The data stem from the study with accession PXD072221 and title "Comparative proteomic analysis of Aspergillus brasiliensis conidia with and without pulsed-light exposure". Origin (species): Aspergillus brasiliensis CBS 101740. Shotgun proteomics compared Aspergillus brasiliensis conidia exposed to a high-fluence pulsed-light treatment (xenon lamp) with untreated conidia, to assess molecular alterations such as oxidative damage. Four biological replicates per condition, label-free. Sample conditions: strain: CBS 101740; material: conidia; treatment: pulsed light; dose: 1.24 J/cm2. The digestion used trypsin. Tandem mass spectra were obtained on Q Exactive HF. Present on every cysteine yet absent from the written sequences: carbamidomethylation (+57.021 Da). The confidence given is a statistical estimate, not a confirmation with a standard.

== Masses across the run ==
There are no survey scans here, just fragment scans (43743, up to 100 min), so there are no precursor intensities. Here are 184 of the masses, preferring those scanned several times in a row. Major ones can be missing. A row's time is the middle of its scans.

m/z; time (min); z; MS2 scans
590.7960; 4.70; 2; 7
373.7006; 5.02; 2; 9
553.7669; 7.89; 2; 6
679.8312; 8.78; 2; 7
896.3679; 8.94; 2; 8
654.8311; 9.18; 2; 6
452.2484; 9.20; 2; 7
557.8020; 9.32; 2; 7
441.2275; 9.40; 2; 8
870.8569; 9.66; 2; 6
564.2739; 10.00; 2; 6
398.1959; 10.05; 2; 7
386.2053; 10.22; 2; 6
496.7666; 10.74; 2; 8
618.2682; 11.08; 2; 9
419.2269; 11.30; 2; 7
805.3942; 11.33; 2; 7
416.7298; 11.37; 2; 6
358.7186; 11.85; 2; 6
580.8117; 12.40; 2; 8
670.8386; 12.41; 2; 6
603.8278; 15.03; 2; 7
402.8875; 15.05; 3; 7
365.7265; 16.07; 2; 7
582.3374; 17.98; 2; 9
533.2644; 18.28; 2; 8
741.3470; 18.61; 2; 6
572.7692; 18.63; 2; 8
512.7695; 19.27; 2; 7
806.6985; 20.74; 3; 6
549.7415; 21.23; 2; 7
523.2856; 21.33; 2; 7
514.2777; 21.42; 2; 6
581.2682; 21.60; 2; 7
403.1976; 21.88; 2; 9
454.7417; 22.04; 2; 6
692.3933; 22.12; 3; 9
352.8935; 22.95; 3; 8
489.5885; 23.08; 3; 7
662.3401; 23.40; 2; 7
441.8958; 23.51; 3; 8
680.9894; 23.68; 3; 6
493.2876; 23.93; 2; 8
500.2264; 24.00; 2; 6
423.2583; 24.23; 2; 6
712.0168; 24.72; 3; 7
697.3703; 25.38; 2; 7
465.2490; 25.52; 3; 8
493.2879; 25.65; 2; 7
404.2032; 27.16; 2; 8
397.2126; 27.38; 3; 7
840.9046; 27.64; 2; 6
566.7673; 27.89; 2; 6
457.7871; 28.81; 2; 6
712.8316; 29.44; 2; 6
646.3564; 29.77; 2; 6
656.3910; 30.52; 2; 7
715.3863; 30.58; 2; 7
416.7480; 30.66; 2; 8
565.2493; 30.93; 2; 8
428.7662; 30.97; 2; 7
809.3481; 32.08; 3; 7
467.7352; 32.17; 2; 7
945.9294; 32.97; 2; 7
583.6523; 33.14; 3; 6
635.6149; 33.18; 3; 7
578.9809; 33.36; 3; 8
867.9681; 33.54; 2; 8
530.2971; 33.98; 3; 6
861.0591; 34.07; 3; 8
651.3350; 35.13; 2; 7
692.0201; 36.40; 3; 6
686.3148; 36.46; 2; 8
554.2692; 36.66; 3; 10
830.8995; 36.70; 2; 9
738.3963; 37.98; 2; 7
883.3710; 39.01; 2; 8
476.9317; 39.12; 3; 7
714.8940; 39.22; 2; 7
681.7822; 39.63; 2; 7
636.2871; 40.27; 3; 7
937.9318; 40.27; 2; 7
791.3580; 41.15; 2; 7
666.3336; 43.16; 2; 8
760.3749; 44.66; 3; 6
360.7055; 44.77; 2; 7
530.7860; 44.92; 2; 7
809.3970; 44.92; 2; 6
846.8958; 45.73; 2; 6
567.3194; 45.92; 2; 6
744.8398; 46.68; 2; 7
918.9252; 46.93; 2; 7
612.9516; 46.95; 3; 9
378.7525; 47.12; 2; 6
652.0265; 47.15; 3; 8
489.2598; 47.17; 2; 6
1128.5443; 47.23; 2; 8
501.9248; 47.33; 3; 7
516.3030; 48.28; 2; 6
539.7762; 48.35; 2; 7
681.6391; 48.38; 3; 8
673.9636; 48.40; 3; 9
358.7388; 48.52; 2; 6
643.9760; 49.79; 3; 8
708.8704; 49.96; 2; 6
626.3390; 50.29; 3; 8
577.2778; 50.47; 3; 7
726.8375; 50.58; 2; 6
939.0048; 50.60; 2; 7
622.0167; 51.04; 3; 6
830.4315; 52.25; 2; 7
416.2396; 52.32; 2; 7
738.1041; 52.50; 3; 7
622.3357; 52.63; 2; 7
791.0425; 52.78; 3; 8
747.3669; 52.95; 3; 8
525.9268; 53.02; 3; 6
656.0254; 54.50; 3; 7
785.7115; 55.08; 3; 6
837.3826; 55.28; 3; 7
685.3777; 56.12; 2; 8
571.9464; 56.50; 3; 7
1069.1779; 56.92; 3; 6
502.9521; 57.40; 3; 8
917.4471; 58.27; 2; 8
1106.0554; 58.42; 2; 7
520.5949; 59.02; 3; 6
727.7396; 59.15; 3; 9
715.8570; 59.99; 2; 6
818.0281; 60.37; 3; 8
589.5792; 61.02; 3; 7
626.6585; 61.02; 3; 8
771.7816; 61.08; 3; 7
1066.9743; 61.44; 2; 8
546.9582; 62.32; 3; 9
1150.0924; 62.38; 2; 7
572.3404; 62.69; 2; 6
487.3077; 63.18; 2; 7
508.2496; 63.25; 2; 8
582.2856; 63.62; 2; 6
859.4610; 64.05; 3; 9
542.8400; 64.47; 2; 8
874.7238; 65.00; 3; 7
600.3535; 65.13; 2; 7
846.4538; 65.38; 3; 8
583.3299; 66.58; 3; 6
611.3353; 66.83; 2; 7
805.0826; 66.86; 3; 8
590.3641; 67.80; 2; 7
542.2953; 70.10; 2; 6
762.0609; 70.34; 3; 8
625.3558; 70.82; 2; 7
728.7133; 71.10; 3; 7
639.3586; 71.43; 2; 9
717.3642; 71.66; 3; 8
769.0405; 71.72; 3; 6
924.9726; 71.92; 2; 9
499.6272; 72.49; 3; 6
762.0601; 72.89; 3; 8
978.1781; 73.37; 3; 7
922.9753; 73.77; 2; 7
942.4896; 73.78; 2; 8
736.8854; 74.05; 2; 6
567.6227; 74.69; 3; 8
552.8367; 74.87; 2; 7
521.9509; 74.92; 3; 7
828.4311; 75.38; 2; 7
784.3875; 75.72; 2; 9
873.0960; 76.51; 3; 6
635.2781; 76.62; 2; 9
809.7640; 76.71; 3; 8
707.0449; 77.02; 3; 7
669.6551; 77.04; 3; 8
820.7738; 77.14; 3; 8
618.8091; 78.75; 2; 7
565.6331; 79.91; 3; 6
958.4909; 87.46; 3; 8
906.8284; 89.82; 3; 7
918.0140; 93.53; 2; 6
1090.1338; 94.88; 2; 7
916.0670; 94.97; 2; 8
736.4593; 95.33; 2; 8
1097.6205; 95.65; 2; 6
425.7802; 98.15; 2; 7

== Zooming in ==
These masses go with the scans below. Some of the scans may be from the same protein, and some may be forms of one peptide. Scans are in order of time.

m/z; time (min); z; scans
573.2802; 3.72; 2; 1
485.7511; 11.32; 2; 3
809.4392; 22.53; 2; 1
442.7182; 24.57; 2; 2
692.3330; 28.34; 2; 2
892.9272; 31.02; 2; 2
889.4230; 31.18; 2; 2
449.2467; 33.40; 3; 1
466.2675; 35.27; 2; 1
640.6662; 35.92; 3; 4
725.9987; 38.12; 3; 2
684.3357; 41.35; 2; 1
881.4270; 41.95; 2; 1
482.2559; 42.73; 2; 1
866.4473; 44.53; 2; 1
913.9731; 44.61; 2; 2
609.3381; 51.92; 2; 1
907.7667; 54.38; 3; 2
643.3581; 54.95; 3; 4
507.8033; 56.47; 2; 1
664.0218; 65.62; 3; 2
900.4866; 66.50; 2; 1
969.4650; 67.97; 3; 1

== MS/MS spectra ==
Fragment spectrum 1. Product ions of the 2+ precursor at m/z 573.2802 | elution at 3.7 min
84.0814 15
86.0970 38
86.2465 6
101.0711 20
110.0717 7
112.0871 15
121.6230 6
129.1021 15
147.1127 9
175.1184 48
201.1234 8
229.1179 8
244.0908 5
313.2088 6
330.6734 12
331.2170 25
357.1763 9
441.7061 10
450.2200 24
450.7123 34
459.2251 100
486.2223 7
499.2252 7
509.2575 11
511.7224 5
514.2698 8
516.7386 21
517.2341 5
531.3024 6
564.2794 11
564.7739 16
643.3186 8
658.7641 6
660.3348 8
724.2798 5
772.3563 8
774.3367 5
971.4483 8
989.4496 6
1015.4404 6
Explained peaks: 86.0970 = Imm-L/I, 101.0711 = Imm-Q, 112.0871 = Imm-R-NH3, 175.1184 = y1, 201.1234 = a2, 229.1179 = b2, 244.0908 = internal-DQ, 313.2088 = y2-H2O, 330.6734 = y5 2+, 331.2170 = y2, 357.1763 = b3, 450.2200 = y7-H2O 2+, 450.7123 = y7-NH3 2+, 459.2251 = y7 2+, 486.2223 = b4, 514.2698 = y4-NH3, 516.7386 = y8 2+, 531.3024 = y4, 564.2794 = prec-H2O 2+, 564.7739 = prec-NH3 2+, 643.3186 = y5-NH3, 660.3348 = y5, 772.3563 = y6-NH3, 971.4483 = b8, 1015.4404 = y8-NH3
Candidate sequences:
1) LDQEEAERR | 99%

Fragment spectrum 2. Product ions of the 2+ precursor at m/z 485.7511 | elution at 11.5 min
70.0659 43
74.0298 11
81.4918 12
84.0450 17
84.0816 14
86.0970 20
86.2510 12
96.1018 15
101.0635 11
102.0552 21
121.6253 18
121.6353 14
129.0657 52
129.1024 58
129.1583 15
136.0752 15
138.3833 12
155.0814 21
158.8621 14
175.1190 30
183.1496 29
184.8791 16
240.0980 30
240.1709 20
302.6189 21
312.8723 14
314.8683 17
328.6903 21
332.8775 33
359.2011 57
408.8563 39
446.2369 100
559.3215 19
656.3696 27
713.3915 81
Explained peaks: 70.0659 = Imm-P, 84.0450 = Imm-E-H2O, 86.0970 = Imm-L/I, 102.0552 = a1, 155.0814 = internal-GP, 175.1190 = y1, 240.0980 = b2-H2O, 328.6903 = y6 2+, 359.2011 = y3, 446.2369 = y4, 559.3215 = y5, 656.3696 = y6, 713.3915 = y7
Candidate sequences:
1) EQGPISPSR | 99%

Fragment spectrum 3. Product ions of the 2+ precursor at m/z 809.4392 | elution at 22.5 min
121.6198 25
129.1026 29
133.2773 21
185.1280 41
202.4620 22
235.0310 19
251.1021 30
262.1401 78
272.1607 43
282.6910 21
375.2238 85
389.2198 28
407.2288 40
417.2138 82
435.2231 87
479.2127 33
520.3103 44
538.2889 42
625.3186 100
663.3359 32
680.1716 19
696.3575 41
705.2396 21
Explained peaks: nothing assigned
Candidate sequences: unidentified

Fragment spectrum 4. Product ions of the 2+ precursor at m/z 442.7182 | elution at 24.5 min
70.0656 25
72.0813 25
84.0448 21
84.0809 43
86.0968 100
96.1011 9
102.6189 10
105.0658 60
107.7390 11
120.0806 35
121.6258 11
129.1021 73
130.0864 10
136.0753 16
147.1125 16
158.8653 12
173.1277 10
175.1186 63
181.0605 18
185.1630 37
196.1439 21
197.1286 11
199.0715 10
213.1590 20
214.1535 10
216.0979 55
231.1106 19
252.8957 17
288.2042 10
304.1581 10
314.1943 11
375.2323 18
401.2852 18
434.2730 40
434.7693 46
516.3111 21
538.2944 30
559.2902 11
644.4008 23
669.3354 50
Explained peaks: 84.0448 = Imm-Q-NH3, 86.0968 = Imm-L/I, 136.0753 = Imm-Y, 175.1186 = y1, 199.0715 = b2-NH3, 216.0979 = b2, 288.2042 = y2, 375.2323 = y3, 538.2944 = y4, 669.3354 = y5
Candidate sequences:
1) SQMYSLR | 99%

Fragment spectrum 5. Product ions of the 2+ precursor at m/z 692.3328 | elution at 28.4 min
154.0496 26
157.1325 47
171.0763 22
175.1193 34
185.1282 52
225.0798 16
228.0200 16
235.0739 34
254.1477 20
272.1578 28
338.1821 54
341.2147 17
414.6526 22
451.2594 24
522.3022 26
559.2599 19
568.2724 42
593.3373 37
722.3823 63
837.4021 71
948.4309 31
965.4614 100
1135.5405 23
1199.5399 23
Explained peaks: 157.1325 = a2, 175.1193 = y1, 185.1282 = b2, 235.0739 = internal-SM(ox), 254.1477 = b3-H2O, 272.1578 = b3, 338.1821 = y2, 451.2594 = y3, 522.3022 = y4, 593.3373 = y5, 722.3823 = y6, 837.4021 = y7, 948.4309 = y8-NH3, 965.4614 = y8, 1135.5405 = y10-CH4SO, 1199.5399 = y10
Candidate sequences:
1) LASM(ox)QDEAAIYR | 99%

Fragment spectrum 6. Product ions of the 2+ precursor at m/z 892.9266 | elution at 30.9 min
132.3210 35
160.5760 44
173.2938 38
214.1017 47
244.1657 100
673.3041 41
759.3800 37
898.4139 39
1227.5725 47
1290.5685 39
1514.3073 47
Explained peaks: 244.1657 = y2, 673.3041 = b6, 898.4139 = y10, 1227.5725 = y13
Candidate sequences:
1) SFVSHDLTAGPGGEGEPK | 60%
2) something else | 40%

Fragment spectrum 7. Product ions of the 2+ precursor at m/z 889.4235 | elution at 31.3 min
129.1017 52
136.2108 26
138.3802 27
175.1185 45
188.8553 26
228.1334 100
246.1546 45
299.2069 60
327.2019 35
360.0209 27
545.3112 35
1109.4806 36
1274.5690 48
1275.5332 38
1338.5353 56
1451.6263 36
Explained peaks: 175.1185 = y1, 228.1334 = b3, 246.1546 = y2, 299.2069 = a4, 327.2019 = b4, 545.3112 = y5, 1109.4806 = y10, 1338.5353 = y12, 1451.6263 = y13
Candidate sequences:
1) VAGVIDNSM(ox)TNDEAVAR | 90%

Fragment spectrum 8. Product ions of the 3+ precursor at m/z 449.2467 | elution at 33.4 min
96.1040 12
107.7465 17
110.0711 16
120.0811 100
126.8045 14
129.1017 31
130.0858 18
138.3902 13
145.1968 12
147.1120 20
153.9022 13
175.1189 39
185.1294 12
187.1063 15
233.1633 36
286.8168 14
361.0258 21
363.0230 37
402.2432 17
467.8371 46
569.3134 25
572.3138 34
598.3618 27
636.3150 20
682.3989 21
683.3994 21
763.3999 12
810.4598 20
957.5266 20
Explained peaks: 110.0711 = Imm-H, 120.0811 = Imm-F, 175.1189 = y1, 187.1063 = b2, 569.3134 = y5, 682.3989 = y6, 810.4598 = y7, 957.5266 = y8
Candidate sequences:
1) VSTTFQLHVSAR | 95%

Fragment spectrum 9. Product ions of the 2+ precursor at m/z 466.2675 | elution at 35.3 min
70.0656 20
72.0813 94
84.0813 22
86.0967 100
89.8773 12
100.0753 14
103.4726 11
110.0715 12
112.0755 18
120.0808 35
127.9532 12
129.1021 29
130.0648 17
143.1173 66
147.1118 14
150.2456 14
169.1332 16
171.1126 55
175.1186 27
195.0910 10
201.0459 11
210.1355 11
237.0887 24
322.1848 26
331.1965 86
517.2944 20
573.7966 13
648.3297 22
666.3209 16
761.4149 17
Explained peaks: 70.0656 = Imm-P, 72.0813 = Imm-V, 84.0813 = Imm-K-NH3, 86.0967 = Imm-L/I, 129.1021 = y1-H2O, 143.1173 = a2, 147.1118 = y1, 171.1126 = b2, 331.1965 = y3, 517.2944 = y5, 648.3297 = y6, 761.4149 = y7
Candidate sequences:
1) VALMSVPSK | 99%

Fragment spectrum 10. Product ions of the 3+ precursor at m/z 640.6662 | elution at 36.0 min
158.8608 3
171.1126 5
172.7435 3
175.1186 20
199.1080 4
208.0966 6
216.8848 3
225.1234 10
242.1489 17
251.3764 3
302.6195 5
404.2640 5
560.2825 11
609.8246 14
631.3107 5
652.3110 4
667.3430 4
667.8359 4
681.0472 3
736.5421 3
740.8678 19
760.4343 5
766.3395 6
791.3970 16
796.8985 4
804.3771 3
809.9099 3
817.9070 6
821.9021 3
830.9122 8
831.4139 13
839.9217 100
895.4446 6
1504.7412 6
Explained peaks: 171.1126 = internal-PT-CO, 175.1186 = y1, 199.1080 = internal-PT, 225.1234 = b2-NH3, 242.1489 = b2, 404.2640 = y3, 560.2825 = y14 3+, 609.8246 = y10 2+, 667.3430 = y11 2+, 740.8678 = y12 2+, 760.4343 = y6, 791.3970 = y13 2+, 830.9122 = y14-H2O 2+, 831.4139 = y14-NH3 2+, 839.9217 = y14 2+, 895.4446 = y15-NH3 2+
Candidate sequences:
1) LQPTFDEITDRAETKR | 99%

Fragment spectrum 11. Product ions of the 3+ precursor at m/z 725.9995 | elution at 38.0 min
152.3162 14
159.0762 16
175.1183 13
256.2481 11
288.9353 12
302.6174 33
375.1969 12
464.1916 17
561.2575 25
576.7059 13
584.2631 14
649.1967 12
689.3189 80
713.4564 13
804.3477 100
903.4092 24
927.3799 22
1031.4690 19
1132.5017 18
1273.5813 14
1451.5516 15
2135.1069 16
Explained peaks: 159.0762 = internal-TG, 175.1183 = y1, 375.1969 = y3, 464.1916 = b8-H2O 2+, 561.2575 = y5, 689.3189 = y7, 804.3477 = y8, 903.4092 = y9, 927.3799 = b8-H2O, 1031.4690 = y11, 1132.5017 = y12, 1273.5813 = b12
Candidate sequences:
1) TPDHETYTVTGAVDGAADEAR | 90%

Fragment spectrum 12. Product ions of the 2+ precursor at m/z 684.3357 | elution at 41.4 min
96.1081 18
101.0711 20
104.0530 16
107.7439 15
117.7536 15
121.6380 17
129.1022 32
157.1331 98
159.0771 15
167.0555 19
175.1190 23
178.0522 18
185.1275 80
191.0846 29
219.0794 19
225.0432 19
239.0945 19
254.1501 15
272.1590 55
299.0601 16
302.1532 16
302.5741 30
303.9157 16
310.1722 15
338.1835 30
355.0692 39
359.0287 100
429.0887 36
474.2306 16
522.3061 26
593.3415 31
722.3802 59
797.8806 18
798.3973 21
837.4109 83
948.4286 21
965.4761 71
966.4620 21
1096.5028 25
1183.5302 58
Against scan 5, the neutral mass is about 15.99 Da lighter. Shared peaks include that scan's b3, y1, y2, y4, y5, y6, y7 and y8. Shifted by that mass: that scan's y10 to 1183.5302.
Explained peaks: 101.0711 = Imm-Q, 104.0530 = Imm-M, 157.1331 = a2, 159.0771 = internal-AS, 175.1190 = y1, 185.1275 = b2, 191.0846 = internal-SM-CO, 219.0794 = internal-SM, 254.1501 = b3-H2O, 272.1590 = b3, 338.1835 = y2, 474.2306 = y8-H2O 2+, 522.3061 = y4, 593.3415 = y5, 722.3802 = y6, 837.4109 = y7, 948.4286 = y8-NH3, 965.4761 = y8, 1096.5028 = y9, 1183.5302 = y10
Candidate sequences:
1) LASMQDEAAIYR | 99%

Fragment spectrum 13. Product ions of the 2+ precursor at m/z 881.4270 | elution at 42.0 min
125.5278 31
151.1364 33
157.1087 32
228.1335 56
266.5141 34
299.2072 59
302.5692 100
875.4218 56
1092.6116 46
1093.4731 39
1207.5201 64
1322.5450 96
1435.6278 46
Relative to scan 7, the neutral mass is about 15.99 Da lighter. The peaks in common include scan 7's b3. Shifted by that mass: that scan's y10 to 1093.4731, y12 to 1322.5450, y13 to 1435.6278.
Explained peaks: 228.1335 = b3, 875.4218 = y8, 1093.4731 = y10, 1207.5201 = y11, 1322.5450 = y12, 1435.6278 = y13
Candidate sequences:
1) VAGVIDNSMTNDEAVAR | 90%

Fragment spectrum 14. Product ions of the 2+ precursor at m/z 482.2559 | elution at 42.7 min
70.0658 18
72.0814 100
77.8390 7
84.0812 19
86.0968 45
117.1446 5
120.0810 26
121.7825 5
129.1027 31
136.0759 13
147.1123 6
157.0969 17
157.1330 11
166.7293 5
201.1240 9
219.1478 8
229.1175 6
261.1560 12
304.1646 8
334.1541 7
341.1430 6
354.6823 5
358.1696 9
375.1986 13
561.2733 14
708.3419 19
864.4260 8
Explained peaks: 72.0814 = Imm-V, 84.0812 = Imm-K-NH3, 120.0810 = Imm-F, 129.1027 = a2, 147.1123 = y1, 157.0969 = b2, 261.1560 = y2, 304.1646 = internal-GVF, 334.1541 = internal-FW, 354.6823 = y5 2+, 358.1696 = y3-NH3, 375.1986 = y3, 561.2733 = y4, 708.3419 = y5, 864.4260 = y7
Candidate sequences:
1) VGVFWNNK | 99%

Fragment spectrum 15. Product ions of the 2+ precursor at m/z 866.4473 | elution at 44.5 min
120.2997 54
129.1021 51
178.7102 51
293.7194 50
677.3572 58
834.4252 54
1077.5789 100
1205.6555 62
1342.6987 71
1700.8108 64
Explained peaks: 677.3572 = y5, 1077.5789 = y9, 1205.6555 = y10, 1342.6987 = y11
Candidate sequences:
1) M(ox)LQHQSISIYELPR at M+1 | 90%

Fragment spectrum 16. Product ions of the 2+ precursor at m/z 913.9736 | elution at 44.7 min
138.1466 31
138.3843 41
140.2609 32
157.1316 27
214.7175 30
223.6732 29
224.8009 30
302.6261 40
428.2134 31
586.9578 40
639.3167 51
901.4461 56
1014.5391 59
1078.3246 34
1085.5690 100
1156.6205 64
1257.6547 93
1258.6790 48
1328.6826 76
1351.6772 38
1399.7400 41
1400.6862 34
Explained peaks: 157.1316 = a2, 428.2134 = b4, 639.3167 = y5, 901.4461 = y7, 1014.5391 = y8, 1085.5690 = y9, 1156.6205 = y10, 1257.6547 = y11, 1328.6826 = y12, 1399.7400 = y13
Candidate sequences:
1) LADQAATAALYVTHPER | 99%

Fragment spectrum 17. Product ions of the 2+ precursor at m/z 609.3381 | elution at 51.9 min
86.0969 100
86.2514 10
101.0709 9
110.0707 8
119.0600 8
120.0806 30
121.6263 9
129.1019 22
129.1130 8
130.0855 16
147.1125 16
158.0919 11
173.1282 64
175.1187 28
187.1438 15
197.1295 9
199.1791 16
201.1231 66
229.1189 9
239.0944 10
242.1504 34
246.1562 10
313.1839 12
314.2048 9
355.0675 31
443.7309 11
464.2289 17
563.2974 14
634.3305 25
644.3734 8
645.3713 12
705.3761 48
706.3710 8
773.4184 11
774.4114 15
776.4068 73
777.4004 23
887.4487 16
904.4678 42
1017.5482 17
Explained peaks: 86.0969 = Imm-L/I, 101.0709 = Imm-Q, 129.1130 = Imm-R, 158.0919 = y1-NH3, 173.1282 = a2, 175.1187 = y1, 201.1231 = b2, 242.1504 = internal-LQ, 246.1562 = y2, 313.1839 = internal-LQA, 314.2048 = b3, 443.7309 = y9-H2O 2+, 464.2289 = y4, 563.2974 = y5, 634.3305 = y6, 705.3761 = y7, 776.4068 = y8, 887.4487 = y9-NH3, 904.4678 = y9, 1017.5482 = y10
Candidate sequences:
1) SILQAAAVSMAR | 99%

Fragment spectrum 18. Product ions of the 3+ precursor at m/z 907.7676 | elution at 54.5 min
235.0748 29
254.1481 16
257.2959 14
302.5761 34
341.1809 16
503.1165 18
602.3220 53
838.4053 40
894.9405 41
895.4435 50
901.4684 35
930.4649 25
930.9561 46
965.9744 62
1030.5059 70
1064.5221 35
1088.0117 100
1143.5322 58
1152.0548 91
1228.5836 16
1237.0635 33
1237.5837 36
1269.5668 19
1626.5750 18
Explained peaks: 235.0748 = internal-SM(ox), 254.1481 = b3-H2O, 602.3220 = y5, 838.4053 = y13 2+, 894.9405 = y14 2+, 895.4435 = y14 2+ M+1, 901.4684 = y8, 930.4649 = y15 2+, 965.9744 = y16 2+, 1030.5059 = y17 2+, 1064.5221 = y9, 1088.0117 = y18 2+, 1143.5322 = y19-NH3 2+, 1152.0548 = y19 2+
Candidate sequences:
1) LASM(ox)QDEAAIYREYYGIEPQTTR | 90%

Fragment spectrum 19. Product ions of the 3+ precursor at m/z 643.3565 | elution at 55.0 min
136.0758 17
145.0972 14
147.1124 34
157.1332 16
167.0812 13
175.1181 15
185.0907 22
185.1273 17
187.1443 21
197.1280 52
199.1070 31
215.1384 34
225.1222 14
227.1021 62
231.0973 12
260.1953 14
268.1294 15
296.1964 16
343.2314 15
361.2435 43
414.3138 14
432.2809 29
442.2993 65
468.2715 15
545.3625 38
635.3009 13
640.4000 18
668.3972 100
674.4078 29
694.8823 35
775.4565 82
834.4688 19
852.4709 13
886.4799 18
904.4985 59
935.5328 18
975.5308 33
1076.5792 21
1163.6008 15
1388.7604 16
Explained peaks: 147.1124 = y1, 157.1332 = internal-LA-CO, 167.0812 = internal-PS-H2O, 185.0907 = internal-PS, 185.1273 = internal-LA, 187.1443 = internal-LT-CO, 197.1280 = internal-VP, 199.1070 = internal-PE-CO, 215.1384 = internal-LT, 227.1021 = internal-PE, 231.0973 = internal-ET, 260.1953 = y2, 343.2314 = b3, 361.2435 = y3, 432.2809 = y4, 442.2993 = b4, 468.2715 = b9-H2O 2+, 545.3625 = y5, 640.4000 = a6, 668.3972 = b6, 674.4078 = y6, 775.4565 = y7, 834.4688 = b8-H2O, 852.4709 = b8, 886.4799 = y8-H2O, 904.4985 = y8, 935.5328 = b9-H2O, 975.5308 = y9, 1076.5792 = y10, 1163.6008 = y11
Candidate sequences:
1) KLTVPEPSTAETELATLK | 99%

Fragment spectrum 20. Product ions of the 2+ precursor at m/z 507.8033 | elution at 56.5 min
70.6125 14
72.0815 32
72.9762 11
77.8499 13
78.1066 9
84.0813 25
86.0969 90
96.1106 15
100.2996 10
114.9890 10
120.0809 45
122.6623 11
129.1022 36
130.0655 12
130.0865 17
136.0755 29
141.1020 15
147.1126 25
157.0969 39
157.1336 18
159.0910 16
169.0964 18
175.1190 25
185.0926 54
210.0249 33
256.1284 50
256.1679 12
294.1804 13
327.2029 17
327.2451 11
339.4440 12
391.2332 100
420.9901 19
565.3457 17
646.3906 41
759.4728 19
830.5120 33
Explained peaks: 84.0813 = Imm-K-NH3, 86.0969 = Imm-L/I, 120.0809 = Imm-F, 129.1022 = y1-H2O, 130.0865 = y1-NH3, 141.1020 = internal-PA-CO, 147.1126 = y1, 157.0969 = a2, 169.0964 = internal-PA, 185.0926 = b2, 256.1284 = b3, 294.1804 = y2, 327.2029 = internal-ALAA, 391.2332 = y3, 646.3906 = y6, 759.4728 = y7, 830.5120 = y8
Candidate sequences:
1) SPALAALPFK | 99%

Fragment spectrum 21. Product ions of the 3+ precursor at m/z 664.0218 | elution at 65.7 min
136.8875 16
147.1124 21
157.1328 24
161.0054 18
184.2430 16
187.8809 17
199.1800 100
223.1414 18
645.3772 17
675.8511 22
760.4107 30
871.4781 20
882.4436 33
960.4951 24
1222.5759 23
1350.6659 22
Explained peaks: 147.1124 = y1, 199.1800 = a2, 675.8511 = y12 2+, 760.4107 = y7, 882.4436 = y16 2+, 960.4951 = y9, 1222.5759 = y11, 1350.6659 = y12
Candidate sequences:
1) LLDQGIKDFEADTAQVVK | 90%

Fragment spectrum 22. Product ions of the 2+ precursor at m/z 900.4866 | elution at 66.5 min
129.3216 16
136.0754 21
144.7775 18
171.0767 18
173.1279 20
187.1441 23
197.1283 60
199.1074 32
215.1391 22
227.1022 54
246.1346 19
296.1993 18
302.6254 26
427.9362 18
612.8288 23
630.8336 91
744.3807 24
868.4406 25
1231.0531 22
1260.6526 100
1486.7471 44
Explained peaks: 187.1441 = a2, 197.1283 = b2-H2O, 199.1074 = internal-PE-CO, 215.1391 = b2, 227.1022 = internal-PE, 296.1993 = b3-H2O, 630.8336 = y12 2+, 1260.6526 = y12, 1486.7471 = y14
Candidate sequences:
1) LTVPEPSTAETELATLK | 60%
2) something else | 40%

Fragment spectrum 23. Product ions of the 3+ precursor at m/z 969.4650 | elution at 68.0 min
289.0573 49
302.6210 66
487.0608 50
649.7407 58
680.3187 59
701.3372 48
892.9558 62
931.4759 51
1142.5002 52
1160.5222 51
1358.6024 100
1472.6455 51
Explained peaks: 1142.5002 = y10-H2O, 1160.5222 = y10, 1358.6024 = y12, 1472.6455 = y13
Candidate sequences:
1) LKDSVDCLLLM(ox)QNPTGGFTEYETTR at M+2 | 60%
2) something else | 40%

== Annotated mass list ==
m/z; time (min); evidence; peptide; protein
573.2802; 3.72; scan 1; LDQEEAERR; Eisosome protein 1 (A0A1L9UGF9)
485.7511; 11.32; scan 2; EQGPISPSR; Eisosome protein 1 (A0A1L9UGF9)
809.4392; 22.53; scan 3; unknown; -
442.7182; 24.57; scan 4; SQMYSLR; Eisosome protein 1 (A0A1L9UGF9)
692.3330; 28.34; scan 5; LASM(ox)QDEAAIYR; Eisosome protein 1 (A0A1L9UGF9)
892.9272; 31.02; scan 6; SFVSHDLTAGPGGEGEPK (uncertain); PRT1, if the peptide is right
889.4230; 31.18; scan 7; VAGVIDNSM(ox)TNDEAVAR; Ca3427-like PBP 2 domain-containing protein (A0A1L9UCF9)
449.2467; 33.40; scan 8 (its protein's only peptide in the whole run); VSTTFQLHVSAR; Uncharacterized protein (A0A1L9V2L7) (rests on one peptide)
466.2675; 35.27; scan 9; VALMSVPSK; PRT1
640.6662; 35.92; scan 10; LQPTFDEITDRAETKR; Eisosome protein 1 (A0A1L9UGF9)
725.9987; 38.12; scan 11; TPDHETYTVTGAVDGAADEAR; Eisosome protein 1 (A0A1L9UGF9)
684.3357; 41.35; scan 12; LASMQDEAAIYR; Eisosome protein 1 (A0A1L9UGF9)
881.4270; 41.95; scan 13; VAGVIDNSMTNDEAVAR; Ca3427-like PBP 2 domain-containing protein (A0A1L9UCF9)
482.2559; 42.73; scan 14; VGVFWNNK; PRT1
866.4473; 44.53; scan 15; M(ox)LQHQSISIYELPR at M+1; PRT1
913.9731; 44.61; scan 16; LADQAATAALYVTHPER; Eisosome protein 1 (A0A1L9UGF9)
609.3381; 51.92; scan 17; SILQAAAVSMAR; Eisosome protein 1 (A0A1L9UGF9)
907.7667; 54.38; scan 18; LASM(ox)QDEAAIYREYYGIEPQTTR; Eisosome protein 1 (A0A1L9UGF9)
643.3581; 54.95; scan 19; KLTVPEPSTAETELATLK; Eisosome protein 1 (A0A1L9UGF9)
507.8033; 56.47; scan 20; SPALAALPFK; Ca3427-like PBP 2 domain-containing protein (A0A1L9UCF9)
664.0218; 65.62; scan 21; LLDQGIKDFEADTAQVVK; Ca3427-like PBP 2 domain-containing protein (A0A1L9UCF9)
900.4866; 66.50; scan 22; LTVPEPSTAETELATLK (uncertain); Eisosome protein 1 (A0A1L9UGF9), if the peptide is right
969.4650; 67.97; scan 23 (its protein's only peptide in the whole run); LKDSVDCLLLM(ox)QNPTGGFTEYETTR at M+2 (uncertain); Terpene cyclase/mutase family member (A0A1L9UCG6), if the peptide is right (rests on one peptide)

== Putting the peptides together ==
- Scans 1, 2, 4, 5, 10, 11, 12, 16, 17, 18 and 19: 10 peptides of Eisosome protein 1 (ASPBRDRAFT_45014, A0A1L9UGF9). These scans cover residues 24-58, 227-238, 248-256, 289-311, 340-346, 442-457, 465-473 and 516-536 of its 856 residues. Scan 22 may belong here too.
- Scans 7, 13, 20 and 21: 3 peptides of Ca3427-like PBP 2 domain-containing protein (ASPBRDRAFT_57050, A0A1L9UCF9). These scans cover residues 27-36, 242-259 and 305-321 of its 327 residues.
- Scans 9, 14 and 15: 3 peptides of Eukaryotic translation initiation factor 3 subunit B (PRT1, A0A1L9UT52). These scans cover residues 175-182, 324-337 and 387-395 of its 740 residues. Scan 6 may belong here too.